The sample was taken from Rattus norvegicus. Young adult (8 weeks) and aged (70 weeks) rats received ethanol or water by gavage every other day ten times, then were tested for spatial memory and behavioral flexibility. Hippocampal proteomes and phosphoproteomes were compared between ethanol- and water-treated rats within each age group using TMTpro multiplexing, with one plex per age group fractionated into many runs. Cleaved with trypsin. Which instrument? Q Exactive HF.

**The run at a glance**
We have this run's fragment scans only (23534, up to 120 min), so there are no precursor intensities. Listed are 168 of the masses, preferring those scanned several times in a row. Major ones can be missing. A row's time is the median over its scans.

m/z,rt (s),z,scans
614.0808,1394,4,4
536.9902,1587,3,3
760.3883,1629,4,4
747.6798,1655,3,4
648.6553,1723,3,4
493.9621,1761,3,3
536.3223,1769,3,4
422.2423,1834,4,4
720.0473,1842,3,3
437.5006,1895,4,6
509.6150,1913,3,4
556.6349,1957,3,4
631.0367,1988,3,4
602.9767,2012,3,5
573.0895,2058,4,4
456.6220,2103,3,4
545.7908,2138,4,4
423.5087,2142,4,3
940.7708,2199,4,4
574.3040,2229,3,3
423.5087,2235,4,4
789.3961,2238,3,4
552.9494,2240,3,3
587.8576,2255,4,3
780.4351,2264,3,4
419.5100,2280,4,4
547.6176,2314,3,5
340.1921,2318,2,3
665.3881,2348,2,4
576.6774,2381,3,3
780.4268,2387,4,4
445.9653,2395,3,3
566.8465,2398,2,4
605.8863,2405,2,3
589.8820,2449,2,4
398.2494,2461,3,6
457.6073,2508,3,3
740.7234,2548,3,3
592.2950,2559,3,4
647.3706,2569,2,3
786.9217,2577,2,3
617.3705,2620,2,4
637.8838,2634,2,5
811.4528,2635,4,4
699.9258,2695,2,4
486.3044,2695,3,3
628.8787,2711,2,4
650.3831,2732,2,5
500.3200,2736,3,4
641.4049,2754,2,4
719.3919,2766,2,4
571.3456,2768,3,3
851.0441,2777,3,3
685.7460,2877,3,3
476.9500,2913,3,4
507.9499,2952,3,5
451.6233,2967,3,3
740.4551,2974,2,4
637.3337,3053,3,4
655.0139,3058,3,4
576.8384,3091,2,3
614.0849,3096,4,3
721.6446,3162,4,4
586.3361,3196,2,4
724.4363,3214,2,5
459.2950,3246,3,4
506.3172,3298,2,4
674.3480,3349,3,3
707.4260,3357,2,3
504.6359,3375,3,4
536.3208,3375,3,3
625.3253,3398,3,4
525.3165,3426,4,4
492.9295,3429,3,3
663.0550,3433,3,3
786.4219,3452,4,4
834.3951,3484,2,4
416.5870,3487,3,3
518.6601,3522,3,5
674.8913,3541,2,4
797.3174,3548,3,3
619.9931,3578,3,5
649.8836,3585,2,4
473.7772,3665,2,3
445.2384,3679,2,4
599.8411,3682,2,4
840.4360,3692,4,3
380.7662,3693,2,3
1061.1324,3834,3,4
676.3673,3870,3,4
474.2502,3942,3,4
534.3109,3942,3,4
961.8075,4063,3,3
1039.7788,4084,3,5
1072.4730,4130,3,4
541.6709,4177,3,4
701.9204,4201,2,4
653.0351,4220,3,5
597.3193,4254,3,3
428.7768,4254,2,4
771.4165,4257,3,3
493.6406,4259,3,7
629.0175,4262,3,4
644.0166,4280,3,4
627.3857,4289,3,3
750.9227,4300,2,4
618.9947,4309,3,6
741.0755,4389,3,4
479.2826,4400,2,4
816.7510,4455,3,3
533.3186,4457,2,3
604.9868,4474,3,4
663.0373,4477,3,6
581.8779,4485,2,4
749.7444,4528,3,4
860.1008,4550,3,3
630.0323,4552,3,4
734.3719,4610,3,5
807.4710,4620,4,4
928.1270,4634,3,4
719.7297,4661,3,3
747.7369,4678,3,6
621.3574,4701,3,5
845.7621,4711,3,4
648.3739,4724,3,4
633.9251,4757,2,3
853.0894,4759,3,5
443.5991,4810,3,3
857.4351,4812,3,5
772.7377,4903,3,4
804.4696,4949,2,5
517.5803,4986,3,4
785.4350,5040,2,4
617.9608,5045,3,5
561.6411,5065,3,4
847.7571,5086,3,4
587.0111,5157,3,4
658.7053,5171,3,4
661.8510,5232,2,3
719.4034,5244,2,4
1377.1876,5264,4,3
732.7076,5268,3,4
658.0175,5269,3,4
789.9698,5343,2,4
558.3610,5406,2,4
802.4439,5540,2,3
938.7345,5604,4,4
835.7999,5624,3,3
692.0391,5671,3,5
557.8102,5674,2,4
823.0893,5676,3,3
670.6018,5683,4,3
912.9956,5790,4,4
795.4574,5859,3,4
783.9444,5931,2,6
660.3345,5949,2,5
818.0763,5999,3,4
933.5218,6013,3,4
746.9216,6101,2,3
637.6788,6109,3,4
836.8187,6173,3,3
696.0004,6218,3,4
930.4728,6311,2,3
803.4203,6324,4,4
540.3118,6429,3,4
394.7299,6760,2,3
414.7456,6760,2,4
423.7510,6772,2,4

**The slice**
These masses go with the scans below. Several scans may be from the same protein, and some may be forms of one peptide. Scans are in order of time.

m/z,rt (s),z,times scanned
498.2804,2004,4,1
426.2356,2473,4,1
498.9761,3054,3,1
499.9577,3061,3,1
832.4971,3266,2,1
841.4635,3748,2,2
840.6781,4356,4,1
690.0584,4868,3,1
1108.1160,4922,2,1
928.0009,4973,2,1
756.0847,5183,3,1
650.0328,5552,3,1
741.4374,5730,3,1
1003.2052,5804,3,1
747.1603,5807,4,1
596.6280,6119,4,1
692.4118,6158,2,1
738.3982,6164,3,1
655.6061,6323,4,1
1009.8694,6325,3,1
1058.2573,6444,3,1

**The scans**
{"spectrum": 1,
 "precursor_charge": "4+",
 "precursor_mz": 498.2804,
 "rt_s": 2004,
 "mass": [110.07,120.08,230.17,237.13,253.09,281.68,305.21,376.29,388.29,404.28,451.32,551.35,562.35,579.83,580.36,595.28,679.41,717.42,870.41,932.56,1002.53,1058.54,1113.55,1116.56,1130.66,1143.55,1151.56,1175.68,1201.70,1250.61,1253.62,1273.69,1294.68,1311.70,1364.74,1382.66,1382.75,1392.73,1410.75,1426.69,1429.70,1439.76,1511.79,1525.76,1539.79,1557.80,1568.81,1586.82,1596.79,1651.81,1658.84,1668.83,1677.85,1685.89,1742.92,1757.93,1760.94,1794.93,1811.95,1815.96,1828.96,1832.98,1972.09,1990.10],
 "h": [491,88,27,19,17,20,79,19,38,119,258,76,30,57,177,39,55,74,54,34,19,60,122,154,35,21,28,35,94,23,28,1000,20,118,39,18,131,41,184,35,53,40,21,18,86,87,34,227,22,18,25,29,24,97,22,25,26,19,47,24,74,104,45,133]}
Peak identities: 451.32 y1 +K(tmtpro) | 580.36 y2 +E | 717.42 y3 +H | 1058.54 y6 +PED | 1311.70 y8 +PR | 1439.76 y9 +Q | 1586.82 y10 +F | 404.28 b1 +(tmtpro)-V | 551.35 b2 +F | 679.41 b3 +Q | 932.56 b5 +PR | 579.83 b7^2+ +PE | 1273.69 b8 +D | 1410.75 b9 +H | 1539.79 b10 +E | 562.35 y2-18 | 281.68 y2-18^2+ | 1294.68 y8-17 | 1568.81 y10-18 | 1392.73 b9-18 | 376.29 a1 | 1382.75 a9 | 1511.79 a10 | 1990.10 precursor | 253.09 internal-DH | 595.28 internal-PRPED | 110.07 imm. H | 120.08 imm. F | 305.21 tag ion
Potential peptides:
1. (tmtpro)-VFQPRPEDHEK(tmtpro): 0.99

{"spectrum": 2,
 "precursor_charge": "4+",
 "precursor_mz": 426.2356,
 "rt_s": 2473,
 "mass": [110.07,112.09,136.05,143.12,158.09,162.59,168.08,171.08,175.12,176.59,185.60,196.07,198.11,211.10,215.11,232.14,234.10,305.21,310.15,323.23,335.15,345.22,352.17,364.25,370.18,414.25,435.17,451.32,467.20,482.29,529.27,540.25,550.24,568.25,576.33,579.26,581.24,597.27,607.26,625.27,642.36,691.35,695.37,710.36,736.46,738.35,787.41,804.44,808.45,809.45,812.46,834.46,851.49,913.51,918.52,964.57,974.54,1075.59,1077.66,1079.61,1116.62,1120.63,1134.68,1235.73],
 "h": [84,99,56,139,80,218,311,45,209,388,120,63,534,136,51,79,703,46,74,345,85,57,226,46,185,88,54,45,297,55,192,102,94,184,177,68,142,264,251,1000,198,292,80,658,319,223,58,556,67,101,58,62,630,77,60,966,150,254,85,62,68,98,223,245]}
Peak identities: -
Potential peptides: no confident match

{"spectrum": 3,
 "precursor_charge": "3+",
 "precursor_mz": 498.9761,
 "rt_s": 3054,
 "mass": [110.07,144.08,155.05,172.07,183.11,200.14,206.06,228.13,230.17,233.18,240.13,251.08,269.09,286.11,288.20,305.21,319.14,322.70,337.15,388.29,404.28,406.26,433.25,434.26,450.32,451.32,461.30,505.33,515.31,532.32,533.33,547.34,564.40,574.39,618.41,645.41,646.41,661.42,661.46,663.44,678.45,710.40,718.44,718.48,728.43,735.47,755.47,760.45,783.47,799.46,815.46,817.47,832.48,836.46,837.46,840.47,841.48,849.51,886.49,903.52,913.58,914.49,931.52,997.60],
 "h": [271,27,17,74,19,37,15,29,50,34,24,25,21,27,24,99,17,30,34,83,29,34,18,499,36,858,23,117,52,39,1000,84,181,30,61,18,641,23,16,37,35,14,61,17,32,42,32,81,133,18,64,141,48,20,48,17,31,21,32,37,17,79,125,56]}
Peak identities: 451.32 y1 +K(tmtpro) | 564.40 y2 +I | 678.45 y3 +N | 735.47 y4 +G | 849.51 y5 +N | 434.26 b1 +(tmtpro)-E | 533.33 b2 +V | 646.41 b3 +I | 760.45 b4 +N | 817.47 b5 +G | 931.52 b6 +N | 661.42 y3-17 | 718.44 y4-17 | 832.48 y5-17 | 515.31 b2-18 | 799.46 b5-18 | 914.49 b6-17 | 406.26 a1 | 505.33 a2 | 618.41 a3 | 903.52 a6 | 144.08 internal-NG-28 | 172.07 internal-NG | 200.14 internal-IN-28 | 228.13 internal-IN | 286.11 internal-NGN | 305.21 tag ion
Potential peptides:
1. (tmtpro)-EVINGNIK(tmtpro): 0.99

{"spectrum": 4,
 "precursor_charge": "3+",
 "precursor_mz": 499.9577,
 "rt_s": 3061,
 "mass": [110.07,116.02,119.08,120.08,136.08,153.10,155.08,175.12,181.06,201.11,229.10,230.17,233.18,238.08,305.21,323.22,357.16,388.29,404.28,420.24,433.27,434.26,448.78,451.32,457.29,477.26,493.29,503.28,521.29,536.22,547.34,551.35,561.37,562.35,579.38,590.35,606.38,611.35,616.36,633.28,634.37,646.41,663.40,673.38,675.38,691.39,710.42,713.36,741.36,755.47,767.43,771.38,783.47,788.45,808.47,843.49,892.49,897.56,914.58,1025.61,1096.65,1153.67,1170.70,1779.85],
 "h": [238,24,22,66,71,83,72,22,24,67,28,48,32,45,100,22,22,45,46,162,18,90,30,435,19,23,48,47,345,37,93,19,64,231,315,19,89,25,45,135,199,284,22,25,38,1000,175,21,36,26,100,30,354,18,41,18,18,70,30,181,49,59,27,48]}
Peak identities: 451.32 y1 +K(tmtpro) | 579.38 y2 +Q | 710.42 y3 +M | 420.24 b1 +(tmtpro)-D | 521.29 b2 +T | 634.37 b3 +L | 691.39 b4 +G | 788.45 b5 +P | 561.37 y2-18 | 562.35 y2-17 | 503.28 b2-18 | 616.36 b3-18 | 673.38 b4-18 | 493.29 a2 | 606.38 a3 | 663.40 a4 | 155.08 internal-GP | 201.11 internal-PM-28 | 229.10 internal-PM | 357.16 internal-PMQ | 305.21 tag ion
Potential peptides:
1. (tmtpro)-DTLGPMQK(tmtpro): 0.99

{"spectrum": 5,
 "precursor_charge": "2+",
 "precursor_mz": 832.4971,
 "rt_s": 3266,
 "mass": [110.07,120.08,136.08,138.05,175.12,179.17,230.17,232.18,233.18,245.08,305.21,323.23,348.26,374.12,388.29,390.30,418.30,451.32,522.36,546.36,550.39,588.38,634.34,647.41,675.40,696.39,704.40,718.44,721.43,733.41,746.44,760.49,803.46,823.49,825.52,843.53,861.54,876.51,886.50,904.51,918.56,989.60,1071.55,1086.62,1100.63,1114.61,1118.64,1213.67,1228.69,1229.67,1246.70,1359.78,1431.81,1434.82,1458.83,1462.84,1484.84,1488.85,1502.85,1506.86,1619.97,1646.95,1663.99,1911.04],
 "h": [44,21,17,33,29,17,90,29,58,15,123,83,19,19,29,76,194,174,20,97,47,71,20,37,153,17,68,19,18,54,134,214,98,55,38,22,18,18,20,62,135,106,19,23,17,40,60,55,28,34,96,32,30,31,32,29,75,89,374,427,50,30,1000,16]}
Peak identities: 451.32 y1 +K(tmtpro) | 550.39 y2 +V | 760.49 y4 +E(-h2o)V | 861.54 y5 +T | 918.56 y6 +G | 989.60 y7 +A | 1118.64 y8 +E | 1246.70 y9 +Q | 418.30 b1 +(tmtpro)-I | 546.36 b2 +Q | 675.40 b3 +E | 746.44 b4 +A | 803.46 b5 +G | 904.51 b6 +T | 1114.61 b8 +E(-h2o)V | 1213.67 b9 +V | 843.53 y5-18 | 1100.63 y8-18 | 1228.69 y9-18 | 1229.67 y9-17 | 886.50 b6-18 | 390.30 a1 | 647.41 a3 | 718.44 a4 | 876.51 a6 | 1086.62 a8 | 823.49 precursor-18^2+ | 1663.99 precursor | 305.21 tag ion
Potential peptides:
1. (tmtpro)-IQEAGTE(-h2o)VVK(tmtpro): 0.85

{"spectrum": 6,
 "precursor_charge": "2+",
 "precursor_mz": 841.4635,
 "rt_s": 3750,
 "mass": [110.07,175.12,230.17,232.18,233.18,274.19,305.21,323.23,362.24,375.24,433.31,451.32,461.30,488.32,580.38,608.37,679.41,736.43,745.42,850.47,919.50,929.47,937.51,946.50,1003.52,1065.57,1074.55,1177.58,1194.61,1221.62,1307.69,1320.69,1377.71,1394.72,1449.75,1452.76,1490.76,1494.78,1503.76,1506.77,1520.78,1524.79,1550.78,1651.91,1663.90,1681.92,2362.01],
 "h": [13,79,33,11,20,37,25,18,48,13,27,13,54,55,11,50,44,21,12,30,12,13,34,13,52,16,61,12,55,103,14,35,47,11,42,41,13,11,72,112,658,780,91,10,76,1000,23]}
Peak identities: 175.12 y1 +R | 375.24 y3 +SI | 488.32 y4 +L | 745.42 y6 +QE | 946.50 y8 +NS | 1003.52 y9 +G | 1074.55 y10 +A | 1221.62 y11 +F | 1320.69 y12 +V | 362.24 b1 +(tmtpro)-G | 461.30 b2 +V | 608.37 b3 +F | 679.41 b4 +A | 736.43 b5 +G | 850.47 b6 +N | 937.51 b7 +S | 1065.57 b8 +Q | 1194.61 b9 +E | 1307.69 b10 +L | 1394.72 b11 +S | 929.47 y8-17 | 919.50 b7-18 | 1177.58 b9-17 | 433.31 a2 | 580.38 a3 | 1681.92 precursor | 305.21 tag ion
Potential peptides:
1. (tmtpro)-GVFAGNSQELSIR: 0.99

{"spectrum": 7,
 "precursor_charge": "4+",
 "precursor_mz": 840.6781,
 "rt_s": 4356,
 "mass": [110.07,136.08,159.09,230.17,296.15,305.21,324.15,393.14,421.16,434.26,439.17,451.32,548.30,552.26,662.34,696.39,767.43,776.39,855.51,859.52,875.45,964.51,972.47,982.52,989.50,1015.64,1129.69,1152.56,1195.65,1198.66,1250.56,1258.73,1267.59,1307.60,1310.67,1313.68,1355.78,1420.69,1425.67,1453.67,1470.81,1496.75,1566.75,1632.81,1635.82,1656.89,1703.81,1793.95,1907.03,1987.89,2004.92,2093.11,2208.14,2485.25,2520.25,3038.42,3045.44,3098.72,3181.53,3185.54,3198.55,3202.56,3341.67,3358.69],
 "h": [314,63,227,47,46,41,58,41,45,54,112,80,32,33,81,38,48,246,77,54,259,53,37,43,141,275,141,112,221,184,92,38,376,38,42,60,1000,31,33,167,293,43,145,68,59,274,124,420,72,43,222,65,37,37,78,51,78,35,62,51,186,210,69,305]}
Peak identities: 434.26 b1 +(tmtpro)-E | 548.30 b2 +N | 662.34 b3 +N | 776.39 b4 +N | 875.45 b5 +V | 989.50 b6 +N | 1152.56 b7 +Y | 1267.59 b8 +D | 1453.67 b9 +W | 1566.75 b10 +I | 1703.81 b11 +H | 2004.92 b13 +WD | 972.47 b6-17 | 1250.56 b8-17 | 1987.89 b13-17 | 1425.67 a9 | 393.14 internal-NYD | 439.17 internal-HWD | 552.26 internal-DWIH | 110.07 imm. H | 136.08 imm. Y | 159.09 imm. W | 305.21 tag ion
Potential peptides:
1. (tmtpro)-ENNNVNYDWIHWDPENPYK(tmtpro)FR as its M+1 isotope: 0.90

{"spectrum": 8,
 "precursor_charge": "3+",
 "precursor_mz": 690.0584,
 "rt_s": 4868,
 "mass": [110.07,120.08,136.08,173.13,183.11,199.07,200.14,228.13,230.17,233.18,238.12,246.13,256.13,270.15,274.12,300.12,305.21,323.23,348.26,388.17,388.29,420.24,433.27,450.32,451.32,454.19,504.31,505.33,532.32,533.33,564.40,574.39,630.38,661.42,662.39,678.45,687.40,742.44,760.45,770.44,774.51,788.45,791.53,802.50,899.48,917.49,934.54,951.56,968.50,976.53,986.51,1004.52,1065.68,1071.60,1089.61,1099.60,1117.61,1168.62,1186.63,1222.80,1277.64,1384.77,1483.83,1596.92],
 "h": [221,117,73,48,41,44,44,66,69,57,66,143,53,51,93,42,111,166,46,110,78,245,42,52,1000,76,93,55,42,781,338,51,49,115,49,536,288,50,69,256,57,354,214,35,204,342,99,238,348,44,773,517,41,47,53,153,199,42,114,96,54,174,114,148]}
Peak identities: 451.32 y1 +K(tmtpro) | 564.40 y2 +I | 678.45 y3 +N | 791.53 y4 +L | 951.56 y5 +C(cam) | 420.24 b1 +(tmtpro)-D | 533.33 b2 +L | 630.38 b3 +P | 687.40 b4 +G | 788.45 b5 +T | 917.49 b6 +E | 1004.52 b7 +S | 1117.61 b8 +I | 1277.64 b9 +C(cam) | 661.42 y3-17 | 774.51 y4-17 | 934.54 y5-17 | 770.44 b5-18 | 899.48 b6-18 | 986.51 b7-18 | 1099.60 b8-18 | 505.33 a2 | 760.45 a5 | 976.53 a7 | 1089.61 a8 | 200.14 internal-LN-28 | 228.13 internal-LN | 246.13 internal-IC(cam)-28 | 274.12 internal-IC(cam) | 388.17 internal-C(cam)LN | 305.21 tag ion
Potential peptides:
1. (tmtpro)-DLPGTESIC(cam)LNIK(tmtpro): 0.99

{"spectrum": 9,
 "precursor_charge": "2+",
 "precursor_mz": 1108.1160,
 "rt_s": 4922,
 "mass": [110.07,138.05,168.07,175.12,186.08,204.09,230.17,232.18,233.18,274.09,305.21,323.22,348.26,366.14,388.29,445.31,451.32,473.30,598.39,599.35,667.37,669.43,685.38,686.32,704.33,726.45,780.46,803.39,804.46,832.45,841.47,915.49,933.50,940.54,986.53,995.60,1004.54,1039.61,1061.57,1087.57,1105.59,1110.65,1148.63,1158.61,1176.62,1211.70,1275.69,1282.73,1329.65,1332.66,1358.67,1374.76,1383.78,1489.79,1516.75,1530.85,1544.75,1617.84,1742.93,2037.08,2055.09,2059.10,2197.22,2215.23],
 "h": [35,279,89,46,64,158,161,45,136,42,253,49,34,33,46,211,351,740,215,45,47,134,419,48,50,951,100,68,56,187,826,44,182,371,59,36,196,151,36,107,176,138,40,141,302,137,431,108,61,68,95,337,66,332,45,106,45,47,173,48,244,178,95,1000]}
Peak identities: 451.32 y1 +K(tmtpro) | 598.39 y2 +F | 669.43 y3 +A | 726.45 y4 +G | 841.47 y5 +D | 940.54 y6 +V | 1039.61 y7 +V | 1110.65 y8 +A | 1211.70 y9 +T | 1282.73 y10 +A | 1383.78 y11 +T | 1530.85 y12 +F | 1742.93 y14 +PD | 473.30 b2 +(tmtpro)-PA | 685.38 b4 +PD | 832.45 b5 +F | 933.50 b6 +T | 1004.54 b7 +A | 1105.59 b8 +T | 1176.62 b9 +A | 1275.69 b10 +V | 1374.76 b11 +V | 1489.79 b12 +D | 1617.84 b14 +GA | 667.37 b4-18 | 915.49 b6-18 | 986.53 b7-18 | 1087.57 b8-18 | 1158.61 b9-18 | 445.31 a2 | 804.46 a5 | 1148.63 a9 | 2215.23 precursor | 305.21 tag ion
Potential peptides:
1. (tmtpro)-PAPDFTATAVVDGAFK(tmtpro): 0.99

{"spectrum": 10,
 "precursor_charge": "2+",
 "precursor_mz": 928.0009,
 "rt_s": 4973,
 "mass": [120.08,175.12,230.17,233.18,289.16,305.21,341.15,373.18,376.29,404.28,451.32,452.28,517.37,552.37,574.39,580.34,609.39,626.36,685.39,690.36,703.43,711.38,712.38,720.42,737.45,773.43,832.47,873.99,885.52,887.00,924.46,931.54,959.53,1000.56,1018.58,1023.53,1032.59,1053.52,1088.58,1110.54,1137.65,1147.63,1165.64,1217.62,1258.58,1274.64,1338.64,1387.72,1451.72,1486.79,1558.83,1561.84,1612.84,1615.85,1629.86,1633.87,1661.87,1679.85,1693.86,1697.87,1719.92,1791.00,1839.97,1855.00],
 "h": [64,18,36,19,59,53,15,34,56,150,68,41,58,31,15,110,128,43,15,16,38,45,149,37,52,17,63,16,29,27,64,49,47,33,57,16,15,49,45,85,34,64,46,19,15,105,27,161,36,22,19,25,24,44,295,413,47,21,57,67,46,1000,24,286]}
Peak identities: 175.12 y1 +R | 690.36 y6 | 924.46 y8 +SF | 1023.53 y9 +V | 1338.64 y12 +GEE | 1451.72 y13 +L | 404.28 b1 +(tmtpro)-V | 517.37 b2 +L | 574.39 b3 +G | 703.43 b4 +E | 832.47 b5 +E | 931.54 b6 +V | 1018.58 b7 +S | 1165.64 b8 +F | 626.36 y6-64 | 773.43 y7-64 | 959.53 y9-64 | 1088.58 y10-64 | 1217.62 y11-64 | 1274.64 y12-64 | 1387.72 y13-64 | 1000.56 b7-18 | 1147.63 b8-18 | 376.29 a1 | 1137.65 a8 | 1855.00 precursor | 120.08 imm. F | 305.21 tag ion
Potential peptides:
1. (tmtpro)-VLGEEVSFPLTM(ox)GR: 0.99

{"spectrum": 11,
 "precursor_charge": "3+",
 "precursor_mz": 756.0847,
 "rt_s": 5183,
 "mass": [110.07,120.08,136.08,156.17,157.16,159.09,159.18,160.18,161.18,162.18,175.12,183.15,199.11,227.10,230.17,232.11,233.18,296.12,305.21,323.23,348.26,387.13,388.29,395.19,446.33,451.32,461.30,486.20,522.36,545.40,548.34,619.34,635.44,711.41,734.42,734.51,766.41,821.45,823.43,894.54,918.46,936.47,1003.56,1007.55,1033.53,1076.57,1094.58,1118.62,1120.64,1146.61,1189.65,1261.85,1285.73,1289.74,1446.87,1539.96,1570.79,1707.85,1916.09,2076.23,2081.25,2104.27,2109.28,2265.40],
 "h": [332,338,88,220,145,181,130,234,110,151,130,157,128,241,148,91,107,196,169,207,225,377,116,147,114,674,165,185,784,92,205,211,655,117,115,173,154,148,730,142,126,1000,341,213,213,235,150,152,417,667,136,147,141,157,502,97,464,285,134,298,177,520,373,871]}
Peak identities: 451.32 y1 +K(tmtpro) | 522.36 y2 +A | 635.44 y3 +I | 734.51 y4 +V | 894.54 y5 +C(cam) | 1120.64 y7 +PE | 461.30 b2 +(tmtpro)-GV | 548.34 b3 +S | 734.42 b4 +W | 821.45 b5 +S | 936.47 b6 +D | 1033.53 b7 +P | 1146.61 b8 +L | 918.46 b6-18 | 1118.62 a8 | 387.13 internal-PEC(cam) | 486.20 internal-WSDP | 159.09 imm. W | 305.21 tag ion
Potential peptides:
1. (tmtpro)-GVSWSDPLPEC(cam)VIAK(tmtpro): 0.99

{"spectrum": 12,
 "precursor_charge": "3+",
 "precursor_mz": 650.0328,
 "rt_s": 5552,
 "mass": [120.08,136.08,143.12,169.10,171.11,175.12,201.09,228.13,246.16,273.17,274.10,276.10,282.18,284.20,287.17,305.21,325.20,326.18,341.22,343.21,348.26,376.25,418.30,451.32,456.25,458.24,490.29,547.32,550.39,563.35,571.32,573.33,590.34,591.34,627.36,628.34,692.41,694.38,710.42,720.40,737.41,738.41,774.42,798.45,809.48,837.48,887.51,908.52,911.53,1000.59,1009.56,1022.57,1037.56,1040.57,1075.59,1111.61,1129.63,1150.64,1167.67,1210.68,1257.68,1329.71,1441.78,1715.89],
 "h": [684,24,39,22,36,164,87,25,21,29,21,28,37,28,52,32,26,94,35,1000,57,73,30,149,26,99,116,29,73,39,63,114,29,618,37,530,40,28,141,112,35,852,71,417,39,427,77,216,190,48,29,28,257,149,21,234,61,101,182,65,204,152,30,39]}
Peak identities: 175.12 y1 +R | 246.16 y2 +A | 343.21 y3 +P | 458.24 y4 +D | 571.32 y5 +L | 628.34 y6 +G | 798.45 y7 +K(ac) | 911.53 y8 +L | 1040.57 y9 +E | 1111.61 y10 +A | 1210.68 y11 +V | 376.25 b1 +(tmtpro)-A | 490.29 b2 +N | 591.34 b3 +T | 738.41 b4 +F | 837.48 b5 +V | 908.52 b6 +A | 1037.56 b7 +E | 1150.64 b8 +L | 325.20 y3-18 | 326.18 y3-17 | 1022.57 y9-18 | 573.33 b3-18 | 720.40 b4-18 | 348.26 a1 | 563.35 a3 | 710.42 a4 | 809.48 a5 | 1009.56 a7 | 169.10 internal-PA | 171.11 internal-VA | 201.09 internal-AE | 228.13 internal-K(ac)G | 284.20 internal-LK(ac) | 341.22 internal-LK(ac)G | 456.25 internal-K(ac)GLD | 120.08 imm. F | 143.12 imm. K(ac) | 305.21 tag ion
Potential peptides:
1. (tmtpro)-ANTFVAELK(ac)GLDPAR: 0.90

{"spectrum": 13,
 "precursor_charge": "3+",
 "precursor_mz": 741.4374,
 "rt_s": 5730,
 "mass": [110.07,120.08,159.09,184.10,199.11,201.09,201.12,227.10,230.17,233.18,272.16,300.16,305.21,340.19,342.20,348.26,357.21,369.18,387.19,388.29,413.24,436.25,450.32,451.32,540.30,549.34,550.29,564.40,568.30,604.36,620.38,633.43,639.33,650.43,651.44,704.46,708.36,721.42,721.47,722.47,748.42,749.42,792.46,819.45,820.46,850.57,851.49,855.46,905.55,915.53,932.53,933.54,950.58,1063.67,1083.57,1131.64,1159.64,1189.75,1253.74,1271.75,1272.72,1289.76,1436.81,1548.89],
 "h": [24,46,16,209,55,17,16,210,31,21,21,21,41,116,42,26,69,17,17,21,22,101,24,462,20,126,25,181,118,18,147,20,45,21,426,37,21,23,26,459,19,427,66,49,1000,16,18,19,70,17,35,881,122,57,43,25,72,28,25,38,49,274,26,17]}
Peak identities: 451.32 y1 +K(tmtpro) | 564.40 y2 +I | 651.44 y3 +S | 722.47 y4 +A | 950.58 y5 +K(succ) | 1063.67 y6 +L | 1289.76 y8 +PE | 436.25 b1 +(tmtpro)-M | 549.34 b2 +I | 620.38 b3 +A | 749.42 b4 +E | 820.46 b5 +A | 933.54 b6 +I | 1159.64 b8 +PE | 1272.72 b9 +L | 633.43 y3-18 | 704.46 y4-18 | 1271.75 y8-18 | 915.53 b6-18 | 721.42 a4 | 792.46 a5 | 905.55 a6 | 1131.64 a8 | 199.11 internal-PE-28 | 201.09 internal-AE | 201.12 internal-SI | 227.10 internal-PE | 272.16 internal-ASI | 300.16 internal-K(succ)A | 340.19 internal-IPE | 342.20 internal-LK(succ) | 369.18 internal-K(succ)AS-18 | 387.19 internal-K(succ)AS | 413.24 internal-LK(succ)A | 568.30 internal-PELK(succ) | 639.33 internal-PELK(succ)A | 305.21 tag ion
Potential peptides:
1. (tmtpro)-MIAEAIPELK(succ)ASIK(tmtpro): 0.90

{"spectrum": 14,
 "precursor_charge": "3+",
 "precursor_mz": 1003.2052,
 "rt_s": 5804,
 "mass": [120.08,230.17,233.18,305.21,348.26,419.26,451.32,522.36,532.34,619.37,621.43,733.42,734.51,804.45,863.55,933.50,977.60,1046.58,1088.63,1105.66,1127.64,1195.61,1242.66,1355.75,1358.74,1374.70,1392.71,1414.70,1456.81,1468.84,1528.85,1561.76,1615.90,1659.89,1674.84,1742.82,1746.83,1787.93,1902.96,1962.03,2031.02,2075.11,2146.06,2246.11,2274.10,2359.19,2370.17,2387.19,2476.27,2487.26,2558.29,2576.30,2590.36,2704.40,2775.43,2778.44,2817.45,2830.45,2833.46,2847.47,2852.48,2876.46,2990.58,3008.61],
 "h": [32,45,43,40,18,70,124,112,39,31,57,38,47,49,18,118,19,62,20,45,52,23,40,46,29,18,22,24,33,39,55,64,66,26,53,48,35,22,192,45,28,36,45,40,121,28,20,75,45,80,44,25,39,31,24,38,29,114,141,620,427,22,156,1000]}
Peak identities: 451.32 y1 +K(tmtpro) | 522.36 y2 +A | 621.43 y3 +V | 734.51 y4 +L | 863.55 y5 +E | 977.60 y6 +N | 1105.66 y7 +Q | 1242.66 y8 +D(na) | 1355.75 y9 +L | 1468.84 y10 +L | 1615.90 y11 +F | 1962.03 y14 +C(cam)SV | 2075.11 y15 +I | 2476.27 y19 | 419.26 b1 +(tmtpro)-N | 532.34 b2 +L | 619.37 b3 +S | 733.42 b4 +N | 804.45 b5 +A | 933.50 b6 +E | 1046.58 b7 +I | 1392.71 b10 +C(cam)SV | 1902.96 b14 | 2031.02 b15 +Q | 2274.10 b17 +NE | 2387.19 b18 +L | 1088.63 y7-17 | 1374.70 b10-18 | 2370.17 b18-17 | 2246.11 a17 | 2359.19 a18 | 120.08 imm. F | 305.21 tag ion
Potential peptides:
1. (tmtpro)-NLSNAEIC(cam)SVFLLDQNELVAK(tmtpro) and a sodium ion in place of a proton (+21.982 Da), position not fixed by the fragments: 0.90

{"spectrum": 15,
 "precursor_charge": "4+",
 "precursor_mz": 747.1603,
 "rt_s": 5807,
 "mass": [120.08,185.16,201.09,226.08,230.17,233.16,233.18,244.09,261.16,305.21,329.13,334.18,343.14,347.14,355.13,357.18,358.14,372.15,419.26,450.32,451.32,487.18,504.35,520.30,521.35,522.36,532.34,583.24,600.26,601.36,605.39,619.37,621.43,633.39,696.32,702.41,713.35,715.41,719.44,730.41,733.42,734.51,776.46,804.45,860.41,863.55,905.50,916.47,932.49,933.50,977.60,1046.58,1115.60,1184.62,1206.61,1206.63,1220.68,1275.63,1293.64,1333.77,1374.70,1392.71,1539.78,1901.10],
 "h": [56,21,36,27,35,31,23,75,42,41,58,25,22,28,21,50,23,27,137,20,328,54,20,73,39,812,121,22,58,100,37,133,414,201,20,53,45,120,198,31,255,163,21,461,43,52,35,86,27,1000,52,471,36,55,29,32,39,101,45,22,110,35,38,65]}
Relative to scan 14, the neutral mass is about 21.98 Da lighter. Shared peaks include that scan's b7, b10, y1, y2, y3, y4, y5 and y6. Shifted by that mass: scan 14's y8 to 1220.68, y9 to 1333.77.
Peak identities: 451.32 y1 +K(tmtpro) | 522.36 y2 +A | 621.43 y3 +V | 734.51 y4 +L | 863.55 y5 +E | 977.60 y6 +N | 1220.68 y8 +DQ | 1333.77 y9 +L | 419.26 b1 +(tmtpro)-N | 532.34 b2 +L | 619.37 b3 +S | 733.42 b4 +N | 804.45 b5 +A | 933.50 b6 +E | 1046.58 b7 +I | 1206.61 b8 +C(cam) | 1293.64 b9 +S | 1392.71 b10 +V | 1539.78 b11 +F | 601.36 b3-18 | 715.41 b4-18 | 916.47 b6-17 | 1275.63 b9-18 | 1374.70 b10-18 | 504.35 a2 | 776.46 a5 | 905.50 a6 | 201.09 internal-AE | 233.16 internal-FL-28 | 244.09 internal-DQ | 261.16 internal-FL | 329.13 internal-C(cam)SV-18 | 334.18 internal-SVF | 347.14 internal-C(cam)SV | 357.18 internal-LDQ | 358.14 internal-DQN | 372.15 internal-QNE | 487.18 internal-DQNE | 120.08 imm. F | 305.21 tag ion
Potential peptides:
1. (tmtpro)-NLSNAEIC(cam)SVFLLDQNELVAK(tmtpro): 0.99

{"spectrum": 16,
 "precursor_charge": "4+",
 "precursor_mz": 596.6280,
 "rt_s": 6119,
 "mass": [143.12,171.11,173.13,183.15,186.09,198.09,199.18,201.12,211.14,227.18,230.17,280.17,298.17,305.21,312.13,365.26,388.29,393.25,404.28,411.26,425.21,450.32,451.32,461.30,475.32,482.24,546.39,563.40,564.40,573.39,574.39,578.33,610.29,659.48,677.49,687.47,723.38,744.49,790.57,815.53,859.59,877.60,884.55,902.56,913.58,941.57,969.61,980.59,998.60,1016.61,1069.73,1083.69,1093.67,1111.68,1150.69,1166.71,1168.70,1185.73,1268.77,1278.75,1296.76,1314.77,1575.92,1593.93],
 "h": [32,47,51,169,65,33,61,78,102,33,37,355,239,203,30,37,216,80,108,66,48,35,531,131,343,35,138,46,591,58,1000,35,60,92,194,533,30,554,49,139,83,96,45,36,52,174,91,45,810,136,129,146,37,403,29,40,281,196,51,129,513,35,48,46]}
Peak identities: -
Potential peptides: unknown

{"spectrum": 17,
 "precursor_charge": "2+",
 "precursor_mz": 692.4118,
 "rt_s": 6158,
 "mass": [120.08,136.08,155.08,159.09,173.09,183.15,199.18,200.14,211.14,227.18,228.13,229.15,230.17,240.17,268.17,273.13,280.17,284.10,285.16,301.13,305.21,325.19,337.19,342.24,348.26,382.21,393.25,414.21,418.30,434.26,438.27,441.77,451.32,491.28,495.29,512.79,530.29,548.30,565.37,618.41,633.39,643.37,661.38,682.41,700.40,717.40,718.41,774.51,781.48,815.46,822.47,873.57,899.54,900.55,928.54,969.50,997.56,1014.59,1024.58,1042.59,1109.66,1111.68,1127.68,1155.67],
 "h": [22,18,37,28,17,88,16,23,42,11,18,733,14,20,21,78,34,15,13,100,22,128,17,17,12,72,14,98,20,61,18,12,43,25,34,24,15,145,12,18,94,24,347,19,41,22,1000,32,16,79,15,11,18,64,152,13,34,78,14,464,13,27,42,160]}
Peak identities: 229.15 y2 +PL | 342.24 y3 +I | 434.26 b1 +(tmtpro)-E | 491.28 b2 +G | 548.30 b3 +G | 661.38 b4 +L | 718.41 b5 +G | 815.46 b6 +P | 928.54 b7 +L | 1042.59 b8 +N | 1155.67 b9 +I | 211.14 y2-18 | 438.27 y4-18 | 530.29 b3-18 | 643.37 b4-18 | 700.40 b5-18 | 1024.58 b8-18 | 633.39 a4 | 900.55 a7 | 1014.59 a8 | 1127.68 a9 | 155.08 internal-GP | 200.14 internal-LN-28 | 228.13 internal-LN | 268.17 internal-LGP | 285.16 internal-GGLG | 325.19 internal-PLN | 382.21 internal-GPLN | 305.21 tag ion
Potential peptides:
1. (tmtpro)-EGGLGPLNIPL: 0.99

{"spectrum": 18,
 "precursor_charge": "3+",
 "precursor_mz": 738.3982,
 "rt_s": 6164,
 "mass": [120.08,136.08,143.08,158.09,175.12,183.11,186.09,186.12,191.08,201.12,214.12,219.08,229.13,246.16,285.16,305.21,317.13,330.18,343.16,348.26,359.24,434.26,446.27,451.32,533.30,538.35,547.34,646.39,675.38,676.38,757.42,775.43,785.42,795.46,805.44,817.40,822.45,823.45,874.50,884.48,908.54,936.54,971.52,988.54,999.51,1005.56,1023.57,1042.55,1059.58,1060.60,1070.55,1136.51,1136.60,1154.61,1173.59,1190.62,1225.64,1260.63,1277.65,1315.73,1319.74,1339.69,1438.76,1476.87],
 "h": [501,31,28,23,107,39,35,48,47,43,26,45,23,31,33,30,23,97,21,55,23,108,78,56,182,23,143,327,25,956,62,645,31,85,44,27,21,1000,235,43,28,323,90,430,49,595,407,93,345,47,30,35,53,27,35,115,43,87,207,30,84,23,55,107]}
Peak identities: 175.12 y1 +R | 246.16 y2 +A | 359.24 y3 +L | 446.27 y4 +S | 533.30 y5 +S | 646.39 y6 +L | 775.43 y7 +E | 874.50 y8 +V | 988.54 y9 +N | 1059.58 y10 +A | 1190.62 y11 +M | 1277.65 y12 +S | 434.26 b1 +(tmtpro)-E | 547.34 b2 +L | 676.38 b3 +E | 823.45 b4 +F | 936.54 b5 +L | 1023.57 b6 +S | 1154.61 b7 +M | 1225.64 b8 +A | 1339.69 b9 +N | 1438.76 b10 +V | 158.09 y1-17 | 229.13 y2-17 | 757.42 y7-18 | 971.52 y9-17 | 1042.55 y10-17 | 1173.59 y11-17 | 1260.63 y12-17 | 805.44 b4-18 | 1005.56 b6-18 | 1136.60 b7-18 | 795.46 a4 | 908.54 a5 | 183.11 internal-LS-18 | 186.09 internal-AN | 186.12 internal-NV-28 | 191.08 internal-SM-28 | 201.12 internal-LS | 214.12 internal-NV | 219.08 internal-SM | 285.16 internal-ANV | 317.13 internal-MAN | 343.16 internal-NVE | 120.08 imm. F | 305.21 tag ion
Potential peptides:
1. (tmtpro)-ELEFLSMANVELSSLAR: 0.99

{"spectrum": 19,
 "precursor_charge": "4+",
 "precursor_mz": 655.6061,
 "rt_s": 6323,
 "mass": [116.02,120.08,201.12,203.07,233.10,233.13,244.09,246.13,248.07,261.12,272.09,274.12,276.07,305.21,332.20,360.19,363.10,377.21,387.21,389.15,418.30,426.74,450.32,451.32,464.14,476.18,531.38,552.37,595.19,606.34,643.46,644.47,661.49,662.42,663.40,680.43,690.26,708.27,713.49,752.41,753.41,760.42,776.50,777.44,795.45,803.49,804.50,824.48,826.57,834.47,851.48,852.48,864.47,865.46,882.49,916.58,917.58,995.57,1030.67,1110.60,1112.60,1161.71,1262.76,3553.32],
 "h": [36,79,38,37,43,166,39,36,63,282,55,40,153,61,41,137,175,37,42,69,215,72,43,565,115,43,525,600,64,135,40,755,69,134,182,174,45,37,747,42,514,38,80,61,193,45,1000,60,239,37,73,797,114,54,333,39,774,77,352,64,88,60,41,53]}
Peak identities: 451.32 y1 +K(tmtpro) | 552.37 y2 +T | 680.43 y3 +Q | 795.45 y4 +D | 882.49 y5 +S | 995.57 y6 +L | 1110.60 y7 +D | 418.30 b1 +(tmtpro)-L | 531.38 b2 +L | 644.47 b3 +L | 804.50 b4 +C(cam) | 917.58 b5 +L | 1030.67 b6 +L | 1161.71 b7 +M | 1262.76 b8 +T | 662.42 y3-18 | 663.40 y3-17 | 777.44 y4-18 | 864.47 y5-18 | 865.46 y5-17 | 776.50 a4 | 201.12 internal-LS | 203.07 internal-SD | 233.10 internal-MT | 244.09 internal-DQ | 246.13 internal-LC(cam)-28 | 248.07 internal-SC(cam) | 274.12 internal-LC(cam) | 276.07 internal-C(cam)D | 363.10 internal-SC(cam)D | 387.21 internal-LLC(cam) | 389.15 internal-C(cam)DL | 464.14 internal-TSC(cam)D | 476.18 internal-SC(cam)DL | 305.21 tag ion
Potential peptides:
1. (tmtpro)-LLLC(cam)LLMTSC(cam)DLSDQTK(tmtpro): 0.99

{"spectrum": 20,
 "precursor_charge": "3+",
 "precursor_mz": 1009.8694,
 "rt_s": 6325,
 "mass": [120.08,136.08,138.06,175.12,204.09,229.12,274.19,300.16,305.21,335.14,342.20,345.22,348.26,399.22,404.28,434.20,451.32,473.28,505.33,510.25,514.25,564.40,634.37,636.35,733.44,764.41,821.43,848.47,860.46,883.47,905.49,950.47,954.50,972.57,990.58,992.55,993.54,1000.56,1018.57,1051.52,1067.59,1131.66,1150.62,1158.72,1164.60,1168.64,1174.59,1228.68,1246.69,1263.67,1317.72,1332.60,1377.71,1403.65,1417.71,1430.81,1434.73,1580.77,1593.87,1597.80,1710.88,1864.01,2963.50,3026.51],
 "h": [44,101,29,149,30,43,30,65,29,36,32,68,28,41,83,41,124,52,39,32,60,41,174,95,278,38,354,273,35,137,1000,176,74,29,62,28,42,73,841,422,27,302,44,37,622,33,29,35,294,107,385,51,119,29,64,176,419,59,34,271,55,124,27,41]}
Peak identities: 175.12 y1 +R | 274.19 y2 +V | 345.22 y3 +A | 473.28 y4 +Q | 636.35 y5 +Y | 764.41 y6 +Q | 821.43 y7 +G | 950.47 y8 +E | 1051.52 y9 +T | 1164.60 y10 +L | 1263.67 y11 +V | 1377.71 y12 +N | 1434.73 y13 +G | 1597.80 y14 +Y | 1710.88 y15 +L | 404.28 b1 +(tmtpro)-V | 505.33 b2 +T | 634.37 b3 +E | 733.44 b4 +V | 848.47 b5 +D | 905.49 b6 +G | 1018.57 b7 +L | 1131.66 b8 +L | 1246.69 b9 +D | 1317.72 b10 +A | 1430.81 b11 +L | 1593.87 b12 +Y | 1864.01 b15 +GNV | 1417.71 y13-17 | 1580.77 y14-17 | 1000.56 b7-18 | 1228.68 b9-18 | 990.58 a7 | 229.12 internal-EV | 300.16 internal-LDA | 335.14 internal-YGN | 342.20 internal-LLD | 399.22 internal-DGLL | 434.20 internal-YGNV | 136.08 imm. Y | 305.21 tag ion
Potential peptides:
1. (tmtpro)-VTEVDGLLDALYGNVLTEGQYQAVR: 0.99

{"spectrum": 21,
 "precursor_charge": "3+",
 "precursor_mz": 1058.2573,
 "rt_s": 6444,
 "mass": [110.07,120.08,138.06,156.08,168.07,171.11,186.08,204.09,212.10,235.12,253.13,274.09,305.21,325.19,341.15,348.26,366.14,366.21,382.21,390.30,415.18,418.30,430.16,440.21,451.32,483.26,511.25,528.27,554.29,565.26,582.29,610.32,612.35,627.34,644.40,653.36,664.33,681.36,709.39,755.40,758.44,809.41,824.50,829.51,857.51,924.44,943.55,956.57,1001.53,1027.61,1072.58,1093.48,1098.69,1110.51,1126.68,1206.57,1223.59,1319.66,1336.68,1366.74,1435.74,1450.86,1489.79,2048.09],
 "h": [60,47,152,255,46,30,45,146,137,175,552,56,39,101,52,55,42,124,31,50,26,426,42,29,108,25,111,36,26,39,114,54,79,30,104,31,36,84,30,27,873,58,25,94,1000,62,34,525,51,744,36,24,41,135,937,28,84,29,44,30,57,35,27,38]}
Peak identities: 156.08 y1 +H | 253.13 y2 +P | 366.21 y3 +I | 612.35 y5 +FV | 824.50 y7 +LV | 1366.74 y12 | 418.30 b1 +(tmtpro)-L | 644.40 b3 +PE | 758.44 b4 +N | 857.51 b5 +V | 956.57 b6 +V | 1027.61 b7 +A | 1126.68 b8 +V | 1450.86 b11 +PNL | 235.12 y2-18 | 390.30 a1 | 829.51 a5 | 1098.69 a8 | 171.11 internal-VA | 212.10 internal-PN | 325.19 internal-PNL | 341.15 internal-PEN | 382.21 internal-AVPN | 415.18 internal-DADL | 430.16 internal-QDAD | 440.21 internal-PENV | 511.25 internal-PNLGE | 582.29 internal-PNLGEA | 610.32 internal-PENVVA | 110.07 imm. H | 120.08 imm. F | 305.21 tag ion
Potential peptides:
1. (tmtpro)-LPENVVAVPNLGEAVQDADLLVFVIPH: 0.99

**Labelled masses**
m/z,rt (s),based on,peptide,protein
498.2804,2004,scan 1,(tmtpro)-VFQPRPEDHEK(tmtpro),Mrpl30
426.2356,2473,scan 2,unassigned,-
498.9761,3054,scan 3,(tmtpro)-EVINGNIK(tmtpro),Eif3g
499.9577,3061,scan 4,(tmtpro)-DTLGPMQK(tmtpro),Eif3g
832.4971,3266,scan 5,(tmtpro)-IQEAGTE(-h2o)VVK(tmtpro),Mdh2
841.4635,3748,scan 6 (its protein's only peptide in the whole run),(tmtpro)-GVFAGNSQELSIR,Ppox (rests on one peptide)
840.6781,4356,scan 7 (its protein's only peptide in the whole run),(tmtpro)-ENNNVNYDWIHWDPENPYK(tmtpro)FR as its M+1 isotope,Gbe1 (rests on one peptide)
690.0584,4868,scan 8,(tmtpro)-DLPGTESIC(cam)LNIK(tmtpro),Pnma8b
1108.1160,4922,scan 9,(tmtpro)-PAPDFTATAVVDGAFK(tmtpro),Peroxiredoxin-2 (A6IY45)
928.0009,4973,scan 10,(tmtpro)-VLGEEVSFPLTM(ox)GR,Pde2a
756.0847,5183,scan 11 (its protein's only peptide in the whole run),(tmtpro)-GVSWSDPLPEC(cam)VIAK(tmtpro),C4bpa (rests on one peptide)
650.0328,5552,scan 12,(tmtpro)-ANTFVAELK(ac)GLDPAR,Mdh2
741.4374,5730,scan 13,(tmtpro)-MIAEAIPELK(succ)ASIK(tmtpro),Mdh2
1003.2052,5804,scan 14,"(tmtpro)-NLSNAEIC(cam)SVFLLDQNELVAK(tmtpro) and a sodium ion in place of a proton (+21.982 Da), position not fixed by the fragments",Pde2a
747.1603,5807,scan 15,(tmtpro)-NLSNAEIC(cam)SVFLLDQNELVAK(tmtpro),Pde2a
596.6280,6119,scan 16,unassigned,-
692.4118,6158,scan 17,(tmtpro)-EGGLGPLNIPL,Peroxiredoxin-2 (A6IY45)
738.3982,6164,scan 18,(tmtpro)-ELEFLSMANVELSSLAR,Anp32e
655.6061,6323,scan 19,(tmtpro)-LLLC(cam)LLMTSC(cam)DLSDQTK(tmtpro),Pde2a
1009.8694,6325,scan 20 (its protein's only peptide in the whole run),(tmtpro)-VTEVDGLLDALYGNVLTEGQYQAVR,Pycard (rests on one peptide)
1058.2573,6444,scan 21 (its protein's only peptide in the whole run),(tmtpro)-LPENVVAVPNLGEAVQDADLLVFVIPH,Gpd1l (rests on one peptide)

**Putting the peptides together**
- Scans 3 and 4: 2 peptides of Eukaryotic translation initiation factor 3 subunit G (Eif3g, Q5RK09). These scans cover residues 58-65 and 173-180 of its 320 residues.
- Scans 5, 12 and 13: 3 peptides of Malate dehydrogenase, mitochondrial (Mdh2, P04636). These scans cover residues 177-191, 230-239 and 315-328 of its 338 residues.
- Scans 9 and 17: 2 peptides of Peroxiredoxin-2 (rCG_51106, A6IY45). These scans cover residues 11-26 and 93-103 of its 181 residues.
- Scans 10, 14, 15 and 19: 3 peptides of cGMP-dependent 3',5'-cyclic phosphodiesterase (Pde2a, Q01062). These scans cover residues 270-283, 411-431 and 786-802 of its 928 residues.